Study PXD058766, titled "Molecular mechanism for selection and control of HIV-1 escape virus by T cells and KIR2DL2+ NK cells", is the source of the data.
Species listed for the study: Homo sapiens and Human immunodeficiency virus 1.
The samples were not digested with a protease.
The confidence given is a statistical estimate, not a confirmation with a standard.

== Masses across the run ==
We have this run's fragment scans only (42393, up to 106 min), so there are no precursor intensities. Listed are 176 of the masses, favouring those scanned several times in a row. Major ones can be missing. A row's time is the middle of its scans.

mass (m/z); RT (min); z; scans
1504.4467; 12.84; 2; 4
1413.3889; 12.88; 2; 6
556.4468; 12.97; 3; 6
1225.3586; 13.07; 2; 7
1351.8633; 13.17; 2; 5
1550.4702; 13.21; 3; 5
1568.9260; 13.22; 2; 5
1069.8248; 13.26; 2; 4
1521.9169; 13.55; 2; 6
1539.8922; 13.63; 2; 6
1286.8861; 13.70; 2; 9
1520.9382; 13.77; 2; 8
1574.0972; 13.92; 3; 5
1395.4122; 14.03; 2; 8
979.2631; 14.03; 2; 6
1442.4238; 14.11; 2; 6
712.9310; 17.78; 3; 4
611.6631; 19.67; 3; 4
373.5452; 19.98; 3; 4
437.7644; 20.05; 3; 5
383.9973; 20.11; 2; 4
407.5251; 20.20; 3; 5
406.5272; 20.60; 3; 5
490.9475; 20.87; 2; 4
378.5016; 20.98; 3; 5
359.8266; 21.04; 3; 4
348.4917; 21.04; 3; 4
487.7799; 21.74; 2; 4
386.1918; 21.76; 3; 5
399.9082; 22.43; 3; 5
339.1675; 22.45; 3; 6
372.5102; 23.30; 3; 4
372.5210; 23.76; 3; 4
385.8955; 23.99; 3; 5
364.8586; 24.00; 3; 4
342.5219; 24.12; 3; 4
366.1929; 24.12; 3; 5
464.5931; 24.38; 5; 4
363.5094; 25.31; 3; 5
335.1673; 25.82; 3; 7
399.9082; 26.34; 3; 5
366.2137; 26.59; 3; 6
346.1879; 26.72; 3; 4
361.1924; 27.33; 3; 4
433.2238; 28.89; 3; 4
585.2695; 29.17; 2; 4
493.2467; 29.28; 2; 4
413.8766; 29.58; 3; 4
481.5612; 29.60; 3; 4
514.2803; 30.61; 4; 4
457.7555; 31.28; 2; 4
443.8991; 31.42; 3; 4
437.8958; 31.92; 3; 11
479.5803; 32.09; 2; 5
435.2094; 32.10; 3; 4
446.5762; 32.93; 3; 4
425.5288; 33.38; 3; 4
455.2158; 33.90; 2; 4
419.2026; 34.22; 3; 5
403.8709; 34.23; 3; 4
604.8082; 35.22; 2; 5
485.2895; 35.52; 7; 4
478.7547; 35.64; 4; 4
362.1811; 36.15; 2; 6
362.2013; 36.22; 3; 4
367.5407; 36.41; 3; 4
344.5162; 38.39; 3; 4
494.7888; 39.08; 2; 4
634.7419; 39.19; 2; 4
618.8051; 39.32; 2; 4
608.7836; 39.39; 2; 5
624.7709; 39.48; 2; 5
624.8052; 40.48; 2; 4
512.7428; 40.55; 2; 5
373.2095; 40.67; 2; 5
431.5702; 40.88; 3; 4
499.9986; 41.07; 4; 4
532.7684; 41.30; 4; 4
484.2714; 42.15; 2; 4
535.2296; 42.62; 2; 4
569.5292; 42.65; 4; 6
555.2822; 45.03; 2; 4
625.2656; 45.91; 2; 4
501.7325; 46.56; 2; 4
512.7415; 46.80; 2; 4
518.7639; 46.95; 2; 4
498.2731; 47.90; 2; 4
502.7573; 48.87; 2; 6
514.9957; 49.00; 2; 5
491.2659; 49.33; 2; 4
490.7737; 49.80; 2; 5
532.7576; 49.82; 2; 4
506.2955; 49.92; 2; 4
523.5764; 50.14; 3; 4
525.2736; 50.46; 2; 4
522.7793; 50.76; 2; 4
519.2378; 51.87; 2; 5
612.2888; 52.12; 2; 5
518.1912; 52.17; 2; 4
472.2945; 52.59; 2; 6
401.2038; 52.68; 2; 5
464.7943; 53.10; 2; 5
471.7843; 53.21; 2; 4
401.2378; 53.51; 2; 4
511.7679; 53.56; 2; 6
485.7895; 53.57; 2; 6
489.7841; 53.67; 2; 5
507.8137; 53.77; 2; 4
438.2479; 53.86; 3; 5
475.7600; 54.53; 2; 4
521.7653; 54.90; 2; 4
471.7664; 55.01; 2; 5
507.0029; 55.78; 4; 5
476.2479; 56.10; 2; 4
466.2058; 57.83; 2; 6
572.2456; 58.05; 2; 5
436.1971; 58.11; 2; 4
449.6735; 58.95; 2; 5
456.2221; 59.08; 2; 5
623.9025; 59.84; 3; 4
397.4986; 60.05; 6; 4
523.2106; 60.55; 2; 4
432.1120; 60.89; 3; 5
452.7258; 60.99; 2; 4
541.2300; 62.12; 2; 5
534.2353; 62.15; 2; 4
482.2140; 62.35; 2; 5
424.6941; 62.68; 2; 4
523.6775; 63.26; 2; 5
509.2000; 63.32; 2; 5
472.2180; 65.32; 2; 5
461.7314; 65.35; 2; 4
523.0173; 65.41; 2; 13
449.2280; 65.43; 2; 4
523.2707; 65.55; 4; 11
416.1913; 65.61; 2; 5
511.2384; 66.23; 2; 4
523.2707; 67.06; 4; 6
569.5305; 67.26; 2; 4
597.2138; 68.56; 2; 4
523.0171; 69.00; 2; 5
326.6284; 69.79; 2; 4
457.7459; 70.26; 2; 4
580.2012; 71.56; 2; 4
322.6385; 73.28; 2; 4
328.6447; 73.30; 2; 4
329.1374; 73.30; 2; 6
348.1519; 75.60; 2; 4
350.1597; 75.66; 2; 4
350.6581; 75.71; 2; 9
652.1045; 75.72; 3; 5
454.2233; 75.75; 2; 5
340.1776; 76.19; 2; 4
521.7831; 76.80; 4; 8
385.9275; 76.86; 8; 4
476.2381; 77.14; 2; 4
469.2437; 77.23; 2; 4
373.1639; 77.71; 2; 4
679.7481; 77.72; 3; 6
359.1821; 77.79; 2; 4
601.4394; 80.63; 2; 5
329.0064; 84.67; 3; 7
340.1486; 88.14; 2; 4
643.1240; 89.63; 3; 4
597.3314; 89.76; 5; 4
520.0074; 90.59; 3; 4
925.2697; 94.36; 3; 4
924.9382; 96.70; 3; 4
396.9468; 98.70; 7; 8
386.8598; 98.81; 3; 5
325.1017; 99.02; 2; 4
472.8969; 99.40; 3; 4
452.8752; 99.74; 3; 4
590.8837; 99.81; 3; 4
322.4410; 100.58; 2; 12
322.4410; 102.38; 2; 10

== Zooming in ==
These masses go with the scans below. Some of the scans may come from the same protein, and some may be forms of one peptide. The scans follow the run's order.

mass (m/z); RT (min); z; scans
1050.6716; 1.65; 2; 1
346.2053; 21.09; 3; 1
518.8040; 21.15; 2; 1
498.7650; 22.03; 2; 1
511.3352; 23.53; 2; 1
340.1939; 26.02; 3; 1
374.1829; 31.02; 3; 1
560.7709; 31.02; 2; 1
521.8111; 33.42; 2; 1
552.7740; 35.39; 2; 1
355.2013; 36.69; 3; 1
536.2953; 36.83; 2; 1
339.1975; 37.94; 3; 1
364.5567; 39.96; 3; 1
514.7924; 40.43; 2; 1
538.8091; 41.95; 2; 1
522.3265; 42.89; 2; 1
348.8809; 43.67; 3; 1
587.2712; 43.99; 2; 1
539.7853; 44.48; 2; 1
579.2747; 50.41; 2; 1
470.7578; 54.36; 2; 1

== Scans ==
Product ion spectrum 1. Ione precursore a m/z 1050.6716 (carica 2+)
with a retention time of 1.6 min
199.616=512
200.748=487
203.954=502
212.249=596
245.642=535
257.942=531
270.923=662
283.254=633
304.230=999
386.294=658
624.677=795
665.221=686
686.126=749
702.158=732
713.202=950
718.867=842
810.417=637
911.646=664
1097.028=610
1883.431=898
Candidates, best first: unidentified

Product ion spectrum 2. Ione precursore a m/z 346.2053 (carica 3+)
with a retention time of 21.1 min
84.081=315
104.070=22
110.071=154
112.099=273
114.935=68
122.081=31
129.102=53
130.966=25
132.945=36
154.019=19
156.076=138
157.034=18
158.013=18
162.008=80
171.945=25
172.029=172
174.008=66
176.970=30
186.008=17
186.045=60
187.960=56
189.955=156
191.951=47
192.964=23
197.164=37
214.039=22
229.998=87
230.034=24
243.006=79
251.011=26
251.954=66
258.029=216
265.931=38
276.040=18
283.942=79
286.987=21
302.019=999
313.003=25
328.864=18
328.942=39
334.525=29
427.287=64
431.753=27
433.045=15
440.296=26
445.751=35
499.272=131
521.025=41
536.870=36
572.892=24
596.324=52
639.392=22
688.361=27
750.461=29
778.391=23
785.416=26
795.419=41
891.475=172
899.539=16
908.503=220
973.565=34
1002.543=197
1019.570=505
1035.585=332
Candidates, best first:
1) KIRSPGKNH (high, 90%)
From: FMR1-interacting protein NUFIP1 (NUFIP1, Q9UHK0)
Marked peaks: K-NH3 immonium (84.081) | y8 (908.503) | y8-NH3 (891.475) | H immonium (110.071) | y1 (156.076) | y7 (795.419) | y8-H2O^2 (445.751) | b7-NH3 (750.461) | y7-NH3 (778.391) | b6 (639.392)

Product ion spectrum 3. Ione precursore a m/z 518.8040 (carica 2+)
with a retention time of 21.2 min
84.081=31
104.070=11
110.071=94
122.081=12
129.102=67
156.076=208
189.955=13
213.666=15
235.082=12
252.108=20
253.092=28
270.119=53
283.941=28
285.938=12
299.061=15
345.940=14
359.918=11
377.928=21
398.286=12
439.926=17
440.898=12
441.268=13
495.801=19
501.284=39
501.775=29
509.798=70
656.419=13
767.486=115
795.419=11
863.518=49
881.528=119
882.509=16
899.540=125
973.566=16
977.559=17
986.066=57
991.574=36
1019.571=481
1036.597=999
Candidates, best first:
1) KIRSPGKNH (very high, 99%)
From: FMR1-interacting protein NUFIP1 (NUFIP1, Q9UHK0)
Marked peaks: prec (1036.597) | y1 (156.076) | b8 (881.528) | b7 (767.486) | H immonium (110.071) | prec-H2O^2 (509.798) | y2 (270.119) | b8-H2O (863.518) | K-NH3 immonium (84.081) | y2-NH3 (253.092) | y2-H2O (252.108) | b8^2 (441.268) | b3 (398.286) | y7 (795.419)

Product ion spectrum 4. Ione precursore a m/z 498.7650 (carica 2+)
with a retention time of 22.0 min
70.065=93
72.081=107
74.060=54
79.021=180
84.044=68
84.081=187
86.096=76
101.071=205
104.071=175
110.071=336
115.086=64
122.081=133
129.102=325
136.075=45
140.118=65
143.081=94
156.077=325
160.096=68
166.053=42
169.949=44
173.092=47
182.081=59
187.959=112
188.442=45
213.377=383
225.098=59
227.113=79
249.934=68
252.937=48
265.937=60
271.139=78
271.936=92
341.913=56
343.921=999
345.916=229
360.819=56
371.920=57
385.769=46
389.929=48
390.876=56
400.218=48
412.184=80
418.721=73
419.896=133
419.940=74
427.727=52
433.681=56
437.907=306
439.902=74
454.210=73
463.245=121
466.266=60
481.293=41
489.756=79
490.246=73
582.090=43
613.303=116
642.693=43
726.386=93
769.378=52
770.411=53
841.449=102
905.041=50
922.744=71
Candidates, best first:
1) AAQITREAH (very high, 99%)
From: Translation machinery-associated protein 16 (TMA16, Q96EY4)
Marked peaks: H immonium (110.071) | y1 (156.077) | Q immonium (101.071) | y8^2 (463.245) | y5 (613.303) | b8 (841.449) | b2 (143.081) | y6 (726.386) | y2 (227.113) | prec-H2O^2 (489.756) | b3 (271.139) | L/I immonium (86.096) | prec-NH3^2 (490.246) | y7-H2O^2 (418.721) | E-H2O immonium (84.044) | a2 (115.086) | T immonium (74.060) | b7 (770.411) | y7^2 (427.727)

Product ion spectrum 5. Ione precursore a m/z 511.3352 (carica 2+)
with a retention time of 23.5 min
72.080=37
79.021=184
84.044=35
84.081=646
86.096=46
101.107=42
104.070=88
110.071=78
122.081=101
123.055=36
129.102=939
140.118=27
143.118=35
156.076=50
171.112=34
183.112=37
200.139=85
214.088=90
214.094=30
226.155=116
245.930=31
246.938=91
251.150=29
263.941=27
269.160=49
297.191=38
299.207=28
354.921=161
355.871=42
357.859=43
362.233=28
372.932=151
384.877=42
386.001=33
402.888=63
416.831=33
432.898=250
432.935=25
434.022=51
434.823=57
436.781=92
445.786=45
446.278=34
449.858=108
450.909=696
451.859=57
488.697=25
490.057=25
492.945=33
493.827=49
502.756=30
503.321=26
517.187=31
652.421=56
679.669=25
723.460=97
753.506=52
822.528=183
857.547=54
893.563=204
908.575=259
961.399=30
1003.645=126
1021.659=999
Candidates, best first:
1) KAVAVRKHL (very high, 99%)
From: Small ribosomal subunit protein uS15 (RPS13, P62277)
Marked peaks: prec (1021.659) | K-NH3 immonium (84.081) | y8 (893.563) | y7 (822.528) | b5-H2O^2 (226.155) | y6 (723.460) | b8-H2O^2 (436.781) | b2 (200.139) | H immonium (110.071) | y5 (652.421) | b7 (753.506) | y2 (269.160) | L/I immonium (86.096) | b8^2 (445.786) | a1 (101.107) | V immonium (72.080) | b2-NH3 (183.112) | y2-H2O (251.150) | y6^2 (362.233) | b3 (299.207)

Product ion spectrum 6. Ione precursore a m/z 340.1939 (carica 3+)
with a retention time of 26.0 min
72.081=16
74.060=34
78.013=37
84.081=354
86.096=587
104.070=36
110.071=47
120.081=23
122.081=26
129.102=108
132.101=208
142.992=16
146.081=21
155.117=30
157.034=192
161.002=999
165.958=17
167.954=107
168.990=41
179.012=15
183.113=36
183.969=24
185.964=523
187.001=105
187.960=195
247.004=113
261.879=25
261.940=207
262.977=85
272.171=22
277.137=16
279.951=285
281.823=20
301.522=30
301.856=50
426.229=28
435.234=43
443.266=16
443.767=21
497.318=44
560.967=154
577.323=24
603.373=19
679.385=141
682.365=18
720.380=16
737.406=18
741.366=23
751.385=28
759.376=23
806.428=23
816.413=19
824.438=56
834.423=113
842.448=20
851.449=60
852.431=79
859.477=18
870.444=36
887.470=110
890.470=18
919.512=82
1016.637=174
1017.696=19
Candidates, best first:
1) KAFKHSSTL (moderate, 70%)
From: Zinc finger protein 714 (ZNF714, Q96N38) (or a close relative), if the peptide is right
Marked peaks: L/I immonium (86.096) | K-NH3 immonium (84.081) | y1 (132.101) | b8 (887.470) | H immonium (110.071) | b8-H2O^2 (435.234) | b2-NH3 (183.113) | b8-NH3 (870.444) | T immonium (74.060) | F immonium (120.081) | a8 (859.477) | y8 (890.470) | b6-NH3 (682.365)

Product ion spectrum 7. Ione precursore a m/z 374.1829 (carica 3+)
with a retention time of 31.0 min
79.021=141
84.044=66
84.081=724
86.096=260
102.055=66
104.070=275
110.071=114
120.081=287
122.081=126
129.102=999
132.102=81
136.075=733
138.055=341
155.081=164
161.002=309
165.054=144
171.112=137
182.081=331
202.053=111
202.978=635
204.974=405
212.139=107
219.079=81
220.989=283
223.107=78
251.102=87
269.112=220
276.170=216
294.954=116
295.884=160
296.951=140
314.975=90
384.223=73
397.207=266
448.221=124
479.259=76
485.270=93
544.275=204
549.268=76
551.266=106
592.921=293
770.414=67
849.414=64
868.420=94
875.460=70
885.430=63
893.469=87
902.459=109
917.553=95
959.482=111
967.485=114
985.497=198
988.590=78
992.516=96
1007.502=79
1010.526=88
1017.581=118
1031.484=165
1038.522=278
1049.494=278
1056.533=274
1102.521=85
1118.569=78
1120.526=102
Candidates, best first:
1) AM(ox)KETFKSY (very high, 99%)
From: Glutamine and serine-rich protein 1 (QSER1, Q2KHR3)
Marked peaks: Y immonium (136.075) | K-NH3 immonium (84.081) | y1 (182.081) | F immonium (120.081) | y8 (1049.494) | y3 (397.207) | y2 (269.112) | y4 (544.275) | y8-CH4SO (985.497) | y8-H2O (1031.484) | b2-CH4SO (155.081) | y7 (902.459) | prec (1120.526) | y2-H2O (251.102) | b2 (219.079) | b8-CH4SO (875.460) | E immonium (102.055) | E-H2O immonium (84.044) | y7-NH3 (885.430)

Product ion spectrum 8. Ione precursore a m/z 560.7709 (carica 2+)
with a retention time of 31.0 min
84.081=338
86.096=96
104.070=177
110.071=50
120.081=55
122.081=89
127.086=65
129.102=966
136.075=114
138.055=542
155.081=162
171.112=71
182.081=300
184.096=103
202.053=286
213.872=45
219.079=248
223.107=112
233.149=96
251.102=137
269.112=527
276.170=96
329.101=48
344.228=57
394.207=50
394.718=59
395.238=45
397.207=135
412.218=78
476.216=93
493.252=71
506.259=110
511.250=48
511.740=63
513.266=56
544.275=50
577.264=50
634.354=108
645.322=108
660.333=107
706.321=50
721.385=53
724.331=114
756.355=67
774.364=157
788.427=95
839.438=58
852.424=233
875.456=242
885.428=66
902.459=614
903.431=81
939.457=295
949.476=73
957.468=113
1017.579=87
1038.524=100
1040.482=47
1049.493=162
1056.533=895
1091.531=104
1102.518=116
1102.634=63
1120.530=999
The same neutral mass as scan 7, in a different charge state and at about the same time. Recurring here: scan 7's b2, y1, y2, y3, y4, y7 and y8.
Candidates, best first:
1) AM(ox)KETFKSY (very high, 99%)
From: Glutamine and serine-rich protein 1 (QSER1, Q2KHR3)
Marked peaks: prec (1120.530) | y7 (902.459) | y2 (269.112) | K-NH3 immonium (84.081) | y1 (182.081) | b8 (939.457) | b2 (219.079) | b8-CH4SO (875.456) | b7 (852.424) | y8 (1049.493) | b2-CH4SO (155.081) | y6 (774.364) | y2-H2O (251.102) | y3 (397.207) | Y immonium (136.075) | b6 (724.331) | int KETF (506.259) | y5 (645.322) | b6-CH4SO (660.333) | b7-CH4SO (788.427) | b4 (476.216) | b4-CH4SO (412.218) | y6-H2O (756.355) | y7-NH3 (885.428) | b5-CH4SO (513.266) | F immonium (120.081) | y4 (544.275) | b5 (577.264) | b6-H2O (706.321)

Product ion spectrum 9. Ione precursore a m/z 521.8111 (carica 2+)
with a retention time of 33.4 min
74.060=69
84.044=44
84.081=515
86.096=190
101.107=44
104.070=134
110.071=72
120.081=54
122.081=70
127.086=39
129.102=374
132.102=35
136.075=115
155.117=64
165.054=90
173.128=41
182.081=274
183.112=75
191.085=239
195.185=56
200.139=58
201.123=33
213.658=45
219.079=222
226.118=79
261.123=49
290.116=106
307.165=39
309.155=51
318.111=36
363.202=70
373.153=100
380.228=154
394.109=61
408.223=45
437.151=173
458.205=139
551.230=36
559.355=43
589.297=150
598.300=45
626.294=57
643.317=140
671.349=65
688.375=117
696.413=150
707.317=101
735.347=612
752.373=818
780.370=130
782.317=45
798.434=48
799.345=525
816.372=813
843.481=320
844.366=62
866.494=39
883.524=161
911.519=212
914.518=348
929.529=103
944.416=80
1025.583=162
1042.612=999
Candidates, best first:
1) KAFHRASLL (very high, 99%)
From: Zinc finger protein 616 (ZNF616, Q08AN1)
Marked peaks: prec (1042.612) | K-NH3 immonium (84.081) | y8 (914.518) | y7 (843.481) | b8 (911.519) | L/I immonium (86.096) | a8 (883.524) | y6 (696.413) | b2-NH3 (183.112) | H immonium (110.071) | b2 (200.139) | F immonium (120.081) | b7 (798.434) | a1 (101.107) | y5 (559.355) | y1 (132.102)

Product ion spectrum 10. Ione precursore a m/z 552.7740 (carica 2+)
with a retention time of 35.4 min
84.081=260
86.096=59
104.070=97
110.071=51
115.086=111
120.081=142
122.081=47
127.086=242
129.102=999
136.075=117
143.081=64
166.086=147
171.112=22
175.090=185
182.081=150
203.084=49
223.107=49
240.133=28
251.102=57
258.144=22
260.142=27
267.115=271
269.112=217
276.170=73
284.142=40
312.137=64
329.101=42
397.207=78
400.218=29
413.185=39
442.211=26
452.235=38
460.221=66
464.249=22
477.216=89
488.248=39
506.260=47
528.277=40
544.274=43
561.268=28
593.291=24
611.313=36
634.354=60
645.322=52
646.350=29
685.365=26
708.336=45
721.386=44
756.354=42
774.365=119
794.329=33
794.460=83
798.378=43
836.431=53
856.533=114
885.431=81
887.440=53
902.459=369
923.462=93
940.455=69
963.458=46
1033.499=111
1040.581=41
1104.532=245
Compared with scan 7, the neutral mass is about 15.99 Da lighter. The peaks in common include that scan's y1, y2, y3, y4 and y7. Moved by the same mass: scan 7's b2 to 203.084, y8 to 1033.499.
Candidates, best first:
1) AMKETFKSY (very high, 99%)
From: Glutamine and serine-rich protein 1 (QSER1, Q2KHR3)
Marked peaks: y7 (902.459) | K-NH3 immonium (84.081) | prec (1104.532) | y2 (269.112) | a2 (175.090) | y1 (182.081) | F immonium (120.081) | y6 (774.365) | Y immonium (136.075) | y8 (1033.499) | b8 (923.462) | y7-NH3 (885.431) | y3 (397.207) | b4 (460.221) | y2-H2O (251.102) | b7 (836.431) | y5 (645.322) | b2 (203.084) | int KETF (506.260) | b6 (708.336) | y4 (544.274) | y6-H2O (756.354) | b5 (561.268) | b4-H2O (442.211) | int TFKS (464.249)

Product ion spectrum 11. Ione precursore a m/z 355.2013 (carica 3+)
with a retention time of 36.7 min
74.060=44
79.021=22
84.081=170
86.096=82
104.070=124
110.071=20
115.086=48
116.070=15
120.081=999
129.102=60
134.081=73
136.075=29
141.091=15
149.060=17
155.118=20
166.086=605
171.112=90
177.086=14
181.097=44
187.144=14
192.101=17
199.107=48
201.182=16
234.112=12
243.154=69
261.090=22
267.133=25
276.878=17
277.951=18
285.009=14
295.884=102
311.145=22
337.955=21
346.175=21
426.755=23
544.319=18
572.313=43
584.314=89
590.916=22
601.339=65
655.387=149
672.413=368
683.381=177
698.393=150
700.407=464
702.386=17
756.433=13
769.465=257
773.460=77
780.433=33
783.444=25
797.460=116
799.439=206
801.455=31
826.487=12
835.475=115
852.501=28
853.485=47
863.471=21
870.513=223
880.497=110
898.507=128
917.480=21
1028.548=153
Candidates, best first:
1) KTRTNVPTF (very high, 98%)
From: S100P-binding protein (S100PBP, Q96BU1)
Marked peaks: F immonium (120.081) | y1 (166.086) | b6 (700.407) | a6 (672.413) | a7 (769.465) | a8 (870.513) | b6-NH3 (683.381) | K-NH3 immonium (84.081) | b8 (898.507) | b7 (797.460) | b8-H2O (880.497) | int PT-CO (171.112) | b5-NH3 (584.314) | b5 (601.339) | int PT (199.107) | int PT-H2O (181.097) | T immonium (74.060) | b7-NH3 (780.433) | y2 (267.133) | y8-H2O (917.480) | y3-H2O (346.175)

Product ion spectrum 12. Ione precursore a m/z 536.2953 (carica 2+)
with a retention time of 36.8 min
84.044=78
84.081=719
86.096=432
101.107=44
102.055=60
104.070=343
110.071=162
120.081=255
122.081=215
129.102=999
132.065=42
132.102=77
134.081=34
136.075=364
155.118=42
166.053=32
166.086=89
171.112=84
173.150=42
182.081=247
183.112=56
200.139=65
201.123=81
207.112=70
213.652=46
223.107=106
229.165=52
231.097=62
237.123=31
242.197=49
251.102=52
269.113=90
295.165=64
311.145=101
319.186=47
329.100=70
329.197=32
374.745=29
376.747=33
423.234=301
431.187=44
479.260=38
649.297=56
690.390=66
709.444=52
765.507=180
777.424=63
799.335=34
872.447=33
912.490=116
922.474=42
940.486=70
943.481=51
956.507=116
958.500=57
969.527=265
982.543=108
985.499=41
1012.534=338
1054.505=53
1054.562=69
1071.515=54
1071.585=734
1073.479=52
Candidates, best first:
1) KAFSQKSYL (very high, 99%)
From: Zinc finger protein 182 (ZNF182, P17025)
Marked peaks: prec (1071.585) | K-NH3 immonium (84.081) | L/I immonium (86.096) | Y immonium (136.075) | F immonium (120.081) | a8 (912.490) | Q-NH3 immonium (84.044) | y1 (132.102) | b8 (940.486) | b6 (690.390) | b2 (200.139) | y2 (295.165) | b7 (777.424) | b2-NH3 (183.112) | y8 (943.481) | a1 (101.107) | b8-H2O (922.474) | y7 (872.447) | b3-H2O (329.197)

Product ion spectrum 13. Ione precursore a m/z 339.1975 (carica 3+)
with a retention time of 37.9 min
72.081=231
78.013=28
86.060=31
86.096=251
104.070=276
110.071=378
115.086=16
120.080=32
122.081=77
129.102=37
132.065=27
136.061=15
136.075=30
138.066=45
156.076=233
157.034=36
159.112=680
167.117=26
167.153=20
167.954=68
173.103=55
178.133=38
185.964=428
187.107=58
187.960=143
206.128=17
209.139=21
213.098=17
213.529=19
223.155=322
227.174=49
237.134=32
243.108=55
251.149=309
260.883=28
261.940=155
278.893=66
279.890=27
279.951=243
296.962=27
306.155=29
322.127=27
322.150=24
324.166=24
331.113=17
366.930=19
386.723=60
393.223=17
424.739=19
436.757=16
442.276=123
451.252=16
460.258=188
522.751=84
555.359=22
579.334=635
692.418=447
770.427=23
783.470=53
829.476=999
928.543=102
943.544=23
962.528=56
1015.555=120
Candidates, best first:
1) SVHLPRIGH (very high, 99%)
From: Chromodomain-helicase-DNA-binding protein 1-like (CHD1L, Q86WJ1)
Marked peaks: y7 (829.476) | a2 (159.112) | y5 (579.334) | y6 (692.418) | H immonium (110.071) | int HL-CO (223.155) | int HL (251.149) | L/I immonium (86.096) | y1 (156.076) | V immonium (72.081) | y8 (928.543) | b2 (187.107) | y1-H2O (138.066) | int VH (237.134) | b3-H2O (306.155) | b3 (324.166) | int VH-CO (209.139) | y2 (213.098)

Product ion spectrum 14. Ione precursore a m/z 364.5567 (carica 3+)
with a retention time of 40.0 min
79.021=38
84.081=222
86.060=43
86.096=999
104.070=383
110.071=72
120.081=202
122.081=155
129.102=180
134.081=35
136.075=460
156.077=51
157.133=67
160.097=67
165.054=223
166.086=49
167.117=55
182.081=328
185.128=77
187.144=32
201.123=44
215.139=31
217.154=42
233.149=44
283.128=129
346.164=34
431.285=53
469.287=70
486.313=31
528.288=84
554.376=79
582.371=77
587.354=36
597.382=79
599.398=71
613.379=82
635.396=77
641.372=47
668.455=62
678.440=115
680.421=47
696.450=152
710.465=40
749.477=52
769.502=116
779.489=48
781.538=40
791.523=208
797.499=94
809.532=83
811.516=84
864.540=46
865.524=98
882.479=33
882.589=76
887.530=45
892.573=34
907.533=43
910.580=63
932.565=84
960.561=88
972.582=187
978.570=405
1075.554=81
Candidates, best first:
1) LARQLKVTY (very high, 99%)
From: Ras-related protein R-Ras2 (RRAS2, P62070)
Marked peaks: L/I immonium (86.096) | Y immonium (136.075) | y8 (978.570) | y1 (182.081) | K-NH3 immonium (84.081) | b7-H2O (791.523) | y2 (283.128) | y8-H2O (960.561) | b7 (809.532) | a5 (554.376) | b2 (185.128) | b5 (582.371) | a8 (882.589) | b4 (469.287) | a2 (157.133) | b8 (910.580) | b2-H2O (167.117) | int VT (201.123) | y7 (907.533) | a7 (781.538) | b6 (710.465) | b8-H2O (892.573)

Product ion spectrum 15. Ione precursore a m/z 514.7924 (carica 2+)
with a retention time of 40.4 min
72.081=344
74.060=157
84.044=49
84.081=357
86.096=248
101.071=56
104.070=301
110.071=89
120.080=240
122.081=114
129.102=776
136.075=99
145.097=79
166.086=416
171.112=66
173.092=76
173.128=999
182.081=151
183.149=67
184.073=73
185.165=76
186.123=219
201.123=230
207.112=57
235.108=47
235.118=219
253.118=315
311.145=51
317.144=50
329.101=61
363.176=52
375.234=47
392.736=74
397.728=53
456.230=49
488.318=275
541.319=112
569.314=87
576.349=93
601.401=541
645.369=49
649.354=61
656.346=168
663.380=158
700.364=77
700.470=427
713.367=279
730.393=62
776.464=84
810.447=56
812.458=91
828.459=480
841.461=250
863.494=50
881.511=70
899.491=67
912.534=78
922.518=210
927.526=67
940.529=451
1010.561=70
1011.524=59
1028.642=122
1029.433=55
Candidates, best first:
1) TVKKFTASF (very high, 99%)
From: Cysteine protease ATG4C (ATG4C, Q96DT6)
Marked peaks: a2 (173.128) | y7 (828.459) | y1 (166.086) | K-NH3 immonium (84.081) | V immonium (72.081) | y2 (253.118) | F immonium (120.080) | b2 (201.123) | a1 (74.060) | b7 (776.464) | y6 (700.364) | y8 (927.526) | y7-H2O (810.447) | b8 (863.494) | y2-H2O (235.108)

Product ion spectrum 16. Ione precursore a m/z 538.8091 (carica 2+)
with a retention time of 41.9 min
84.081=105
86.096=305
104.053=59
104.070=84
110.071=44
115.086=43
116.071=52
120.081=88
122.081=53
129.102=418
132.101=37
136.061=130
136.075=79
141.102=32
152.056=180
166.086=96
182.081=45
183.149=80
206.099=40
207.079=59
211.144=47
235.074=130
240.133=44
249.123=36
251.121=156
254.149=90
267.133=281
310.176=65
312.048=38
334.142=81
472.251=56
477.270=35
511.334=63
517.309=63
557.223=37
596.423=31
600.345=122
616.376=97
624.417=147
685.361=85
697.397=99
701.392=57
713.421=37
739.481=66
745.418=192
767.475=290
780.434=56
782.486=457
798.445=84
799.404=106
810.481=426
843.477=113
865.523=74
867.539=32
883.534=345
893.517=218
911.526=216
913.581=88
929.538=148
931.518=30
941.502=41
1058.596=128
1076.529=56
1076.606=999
Candidates, best first:
1) ISRDKPITF (high, 95%)
From: Sentrin-specific protease 2 (SENP2, Q9HC62)
Marked peaks: prec (1076.606) | a7 (782.486) | b7 (810.481) | a8 (883.534) | L/I immonium (86.096) | y2 (267.133) | b8-H2O (893.517) | b8 (911.526) | b5 (600.345) | K-NH3 immonium (84.081) | b6 (697.397) | y1 (166.086) | F immonium (120.081) | b4 (472.251) | y2-H2O (249.123) | y4 (477.270)

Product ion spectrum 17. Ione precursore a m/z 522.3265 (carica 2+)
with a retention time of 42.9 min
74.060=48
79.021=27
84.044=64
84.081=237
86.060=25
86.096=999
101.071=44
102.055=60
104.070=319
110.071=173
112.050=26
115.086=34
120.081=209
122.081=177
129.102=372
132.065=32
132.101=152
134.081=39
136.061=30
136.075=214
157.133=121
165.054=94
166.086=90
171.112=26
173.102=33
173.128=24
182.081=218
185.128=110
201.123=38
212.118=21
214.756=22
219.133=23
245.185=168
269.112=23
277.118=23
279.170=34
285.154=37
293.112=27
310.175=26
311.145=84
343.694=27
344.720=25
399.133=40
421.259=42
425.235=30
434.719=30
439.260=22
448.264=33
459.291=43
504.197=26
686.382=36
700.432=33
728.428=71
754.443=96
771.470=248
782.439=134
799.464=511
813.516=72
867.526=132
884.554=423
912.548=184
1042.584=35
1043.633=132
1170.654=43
Candidates, best first:
1) KTKEQLAIL (high, 90%)
From: Homeobox and leucine zipper protein Homez (HOMEZ, Q8IX15)
Marked peaks: L/I immonium (86.096) | b7 (799.464) | a8 (884.554) | a7 (771.470) | K-NH3 immonium (84.081) | b8 (912.548) | y2 (245.185) | y1 (132.101) | b7-NH3 (782.439) | b6 (728.428) | E-H2O immonium (84.044) | E immonium (102.055) | T immonium (74.060) | Q immonium (101.071) | a6 (700.432) | b8-NH3^2 (448.264)

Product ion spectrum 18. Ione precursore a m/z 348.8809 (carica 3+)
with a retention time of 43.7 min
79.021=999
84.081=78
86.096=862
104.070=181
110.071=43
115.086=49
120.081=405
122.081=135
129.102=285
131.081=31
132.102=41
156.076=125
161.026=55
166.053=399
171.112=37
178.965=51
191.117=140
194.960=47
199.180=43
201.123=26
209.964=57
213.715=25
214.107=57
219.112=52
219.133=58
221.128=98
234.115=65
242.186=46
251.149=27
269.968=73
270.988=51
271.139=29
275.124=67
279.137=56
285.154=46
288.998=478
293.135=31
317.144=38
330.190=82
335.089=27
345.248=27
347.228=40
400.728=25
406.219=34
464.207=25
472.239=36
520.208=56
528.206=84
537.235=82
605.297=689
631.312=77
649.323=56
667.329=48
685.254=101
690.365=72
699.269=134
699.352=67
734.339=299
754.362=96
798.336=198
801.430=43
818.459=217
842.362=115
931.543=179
Candidates, best first:
1) IIKDDIKSL (very high, 99%)
From: Nesprin-2 (SYNE2, Q8WXH0)
Marked peaks: L/I immonium (86.096) | y7 (818.459) | y8 (931.543) | K-NH3 immonium (84.081) | y6 (690.365) | y2 (219.133) | a2 (199.180) | y7-NH3 (801.430) | y1 (132.102) | y3 (347.228) | y2-H2O (201.123) | y7-H2O^2 (400.728)

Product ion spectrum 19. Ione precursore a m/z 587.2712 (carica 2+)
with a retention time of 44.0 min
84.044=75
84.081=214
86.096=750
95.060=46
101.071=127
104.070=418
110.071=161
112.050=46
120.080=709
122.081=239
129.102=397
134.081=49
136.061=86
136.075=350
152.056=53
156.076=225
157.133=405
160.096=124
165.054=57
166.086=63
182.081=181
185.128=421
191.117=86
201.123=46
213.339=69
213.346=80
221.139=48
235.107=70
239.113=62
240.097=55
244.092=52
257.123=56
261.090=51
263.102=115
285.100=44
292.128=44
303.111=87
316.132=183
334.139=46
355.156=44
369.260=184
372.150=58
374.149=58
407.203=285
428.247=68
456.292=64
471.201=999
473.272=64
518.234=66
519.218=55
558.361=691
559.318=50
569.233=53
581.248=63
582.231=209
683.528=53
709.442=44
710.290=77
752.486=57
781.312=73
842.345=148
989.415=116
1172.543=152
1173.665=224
Candidates, best first:
1) LAFDQQPAM(ox)H (very high, 99%)
From: Centromere protein F (CENPF, P49454)
Marked peaks: y4 (471.201) | L/I immonium (86.096) | F immonium (120.080) | b2 (185.128) | a2 (157.133) | y4-CH4SO (407.203) | y1 (156.076) | y5-NH3 (582.231) | int PAM(ox) (316.132) | H immonium (110.071) | y7 (842.345) | Q immonium (101.071) | y8 (989.415) | int FD (263.102) | y2 (303.111) | y6-NH3 (710.290) | Q-NH3 immonium (84.044) | int FD-CO (235.107) | y2-CH4SO (239.113) | int DQQ (372.150) | y3 (374.149) | int QQ (257.123) | int FDQQ (519.218) | int DQ (244.092) | int AFD (334.139) | y2-H2O (285.100)

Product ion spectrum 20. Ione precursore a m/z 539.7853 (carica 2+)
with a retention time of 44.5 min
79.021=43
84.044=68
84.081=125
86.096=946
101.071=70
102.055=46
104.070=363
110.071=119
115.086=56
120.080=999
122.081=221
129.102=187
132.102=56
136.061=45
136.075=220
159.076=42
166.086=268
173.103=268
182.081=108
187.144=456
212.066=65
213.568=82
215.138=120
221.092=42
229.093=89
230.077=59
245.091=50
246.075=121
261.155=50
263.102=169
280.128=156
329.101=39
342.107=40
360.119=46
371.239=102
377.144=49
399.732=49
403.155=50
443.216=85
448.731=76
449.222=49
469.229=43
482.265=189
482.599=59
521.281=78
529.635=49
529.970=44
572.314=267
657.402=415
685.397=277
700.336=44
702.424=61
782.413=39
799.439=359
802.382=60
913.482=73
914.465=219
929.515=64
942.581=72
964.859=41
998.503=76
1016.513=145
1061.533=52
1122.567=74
Candidates, best first:
1) TIRSNINNF (very high, 99%)
From: Nesprin-2 (SYNE2, Q8WXH0)
Marked peaks: F immonium (120.080) | L/I immonium (86.096) | a2 (187.144) | a6 (657.402) | b7 (799.439) | b6 (685.397) | y1 (166.086) | b5 (572.314) | y2-NH3 (263.102) | y2 (280.128) | b2 (215.138) | b3 (371.239) | int NN (229.093) | b8-NH3^2 (448.731) | b8 (913.482) | y3-NH3 (377.144) | b7-NH3 (782.413)

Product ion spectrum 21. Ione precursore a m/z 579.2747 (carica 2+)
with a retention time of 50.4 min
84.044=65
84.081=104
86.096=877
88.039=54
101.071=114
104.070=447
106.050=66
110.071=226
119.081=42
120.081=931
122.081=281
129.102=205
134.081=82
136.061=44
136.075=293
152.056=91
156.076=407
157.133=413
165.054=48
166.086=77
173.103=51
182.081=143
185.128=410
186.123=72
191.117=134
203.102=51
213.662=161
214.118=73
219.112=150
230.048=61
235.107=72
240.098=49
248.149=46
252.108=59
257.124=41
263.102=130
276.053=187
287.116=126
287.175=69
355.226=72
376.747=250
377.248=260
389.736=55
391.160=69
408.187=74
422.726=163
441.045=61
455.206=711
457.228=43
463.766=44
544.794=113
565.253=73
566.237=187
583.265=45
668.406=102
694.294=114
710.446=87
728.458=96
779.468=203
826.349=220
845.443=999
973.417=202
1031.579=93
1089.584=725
Against scan 19, the neutral mass is about 15.99 Da lighter. Shared peaks include that scan's b2 and y1. Moved by the same mass: that scan's y2 to 287.116, y4 to 455.206, y7 to 826.349, y8 to 973.417.
Candidates, best first:
1) LAFDQQPAMH (very high, 99%)
From: Centromere protein F (CENPF, P49454)
Marked peaks: F immonium (120.081) | L/I immonium (86.096) | y4 (455.206) | a2 (157.133) | b2 (185.128) | y1 (156.076) | H immonium (110.071) | y7 (826.349) | y8 (973.417) | y5-NH3 (566.237) | int AF (219.112) | int AF-CO (191.117) | int FD (263.102) | y2 (287.116) | Q immonium (101.071) | y6-NH3 (694.294) | int FD-CO (235.107) | int FDQ (391.160) | Q-NH3 immonium (84.044) | D immonium (88.039) | y5 (583.265) | int QQ (257.124)

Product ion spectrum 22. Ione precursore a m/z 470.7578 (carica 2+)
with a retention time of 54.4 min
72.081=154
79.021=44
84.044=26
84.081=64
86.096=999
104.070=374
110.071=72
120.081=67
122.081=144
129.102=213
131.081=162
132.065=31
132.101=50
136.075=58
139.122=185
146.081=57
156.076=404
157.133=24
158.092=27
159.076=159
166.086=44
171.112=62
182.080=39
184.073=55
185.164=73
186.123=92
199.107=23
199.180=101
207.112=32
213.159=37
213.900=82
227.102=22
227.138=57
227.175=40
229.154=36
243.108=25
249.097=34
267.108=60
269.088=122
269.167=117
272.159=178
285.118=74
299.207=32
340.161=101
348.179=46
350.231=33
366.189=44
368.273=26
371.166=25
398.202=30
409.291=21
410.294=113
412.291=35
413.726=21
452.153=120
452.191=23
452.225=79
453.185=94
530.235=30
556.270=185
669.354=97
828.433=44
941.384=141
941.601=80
Candidates, best first:
1) SAILSAIEH (very high, 99%)
From: Rho-related GTP-binding protein RhoV (RHOV, Q96L33)
Marked peaks: L/I immonium (86.096) | y1 (156.076) | y5 (556.270) | b3 (272.159) | a2 (131.081) | b2 (159.076) | y6 (669.354) | y2 (285.118) | H immonium (110.071) | y2-H2O (267.108) | y3 (398.202) | E-H2O immonium (84.044)

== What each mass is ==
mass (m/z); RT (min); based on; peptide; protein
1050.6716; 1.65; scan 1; unassigned; -
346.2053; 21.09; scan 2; KIRSPGKNH; NUFIP1
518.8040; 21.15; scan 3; KIRSPGKNH; NUFIP1
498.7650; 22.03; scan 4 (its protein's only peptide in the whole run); AAQITREAH; TMA16 (rests on one peptide)
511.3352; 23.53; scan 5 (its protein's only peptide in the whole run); KAVAVRKHL; RPS13 (rests on one peptide)
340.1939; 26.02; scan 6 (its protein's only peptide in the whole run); KAFKHSSTL (uncertain); ZNF714 (or a close relative), if the peptide is right (rests on one peptide)
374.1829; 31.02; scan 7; AM(ox)KETFKSY; QSER1
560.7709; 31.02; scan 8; AM(ox)KETFKSY; QSER1
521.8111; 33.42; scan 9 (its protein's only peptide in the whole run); KAFHRASLL; ZNF616 (rests on one peptide)
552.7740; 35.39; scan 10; AMKETFKSY; QSER1
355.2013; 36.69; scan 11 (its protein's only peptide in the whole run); KTRTNVPTF; S100PBP (rests on one peptide)
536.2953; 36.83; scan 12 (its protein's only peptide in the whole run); KAFSQKSYL; ZNF182 (rests on one peptide)
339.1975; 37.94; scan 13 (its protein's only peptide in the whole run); SVHLPRIGH; CHD1L (rests on one peptide)
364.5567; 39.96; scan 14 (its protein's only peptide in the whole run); LARQLKVTY; RRAS2 (rests on one peptide)
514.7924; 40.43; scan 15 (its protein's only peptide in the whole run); TVKKFTASF; ATG4C (rests on one peptide)
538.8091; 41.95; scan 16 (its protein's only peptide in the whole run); ISRDKPITF; SENP2 (rests on one peptide)
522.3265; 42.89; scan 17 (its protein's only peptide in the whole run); KTKEQLAIL; HOMEZ (rests on one peptide)
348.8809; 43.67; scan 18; IIKDDIKSL; SYNE2
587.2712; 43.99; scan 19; LAFDQQPAM(ox)H; CENPF
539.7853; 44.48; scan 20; TIRSNINNF; SYNE2
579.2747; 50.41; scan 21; LAFDQQPAMH; CENPF
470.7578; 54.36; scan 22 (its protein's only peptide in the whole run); SAILSAIEH; RHOV (rests on one peptide)

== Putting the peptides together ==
- Scans 18 and 20: 2 peptides of Nesprin-2 (SYNE2, Q8WXH0). These scans cover residues 2327-2335 and 4983-4991 of its 6885 residues.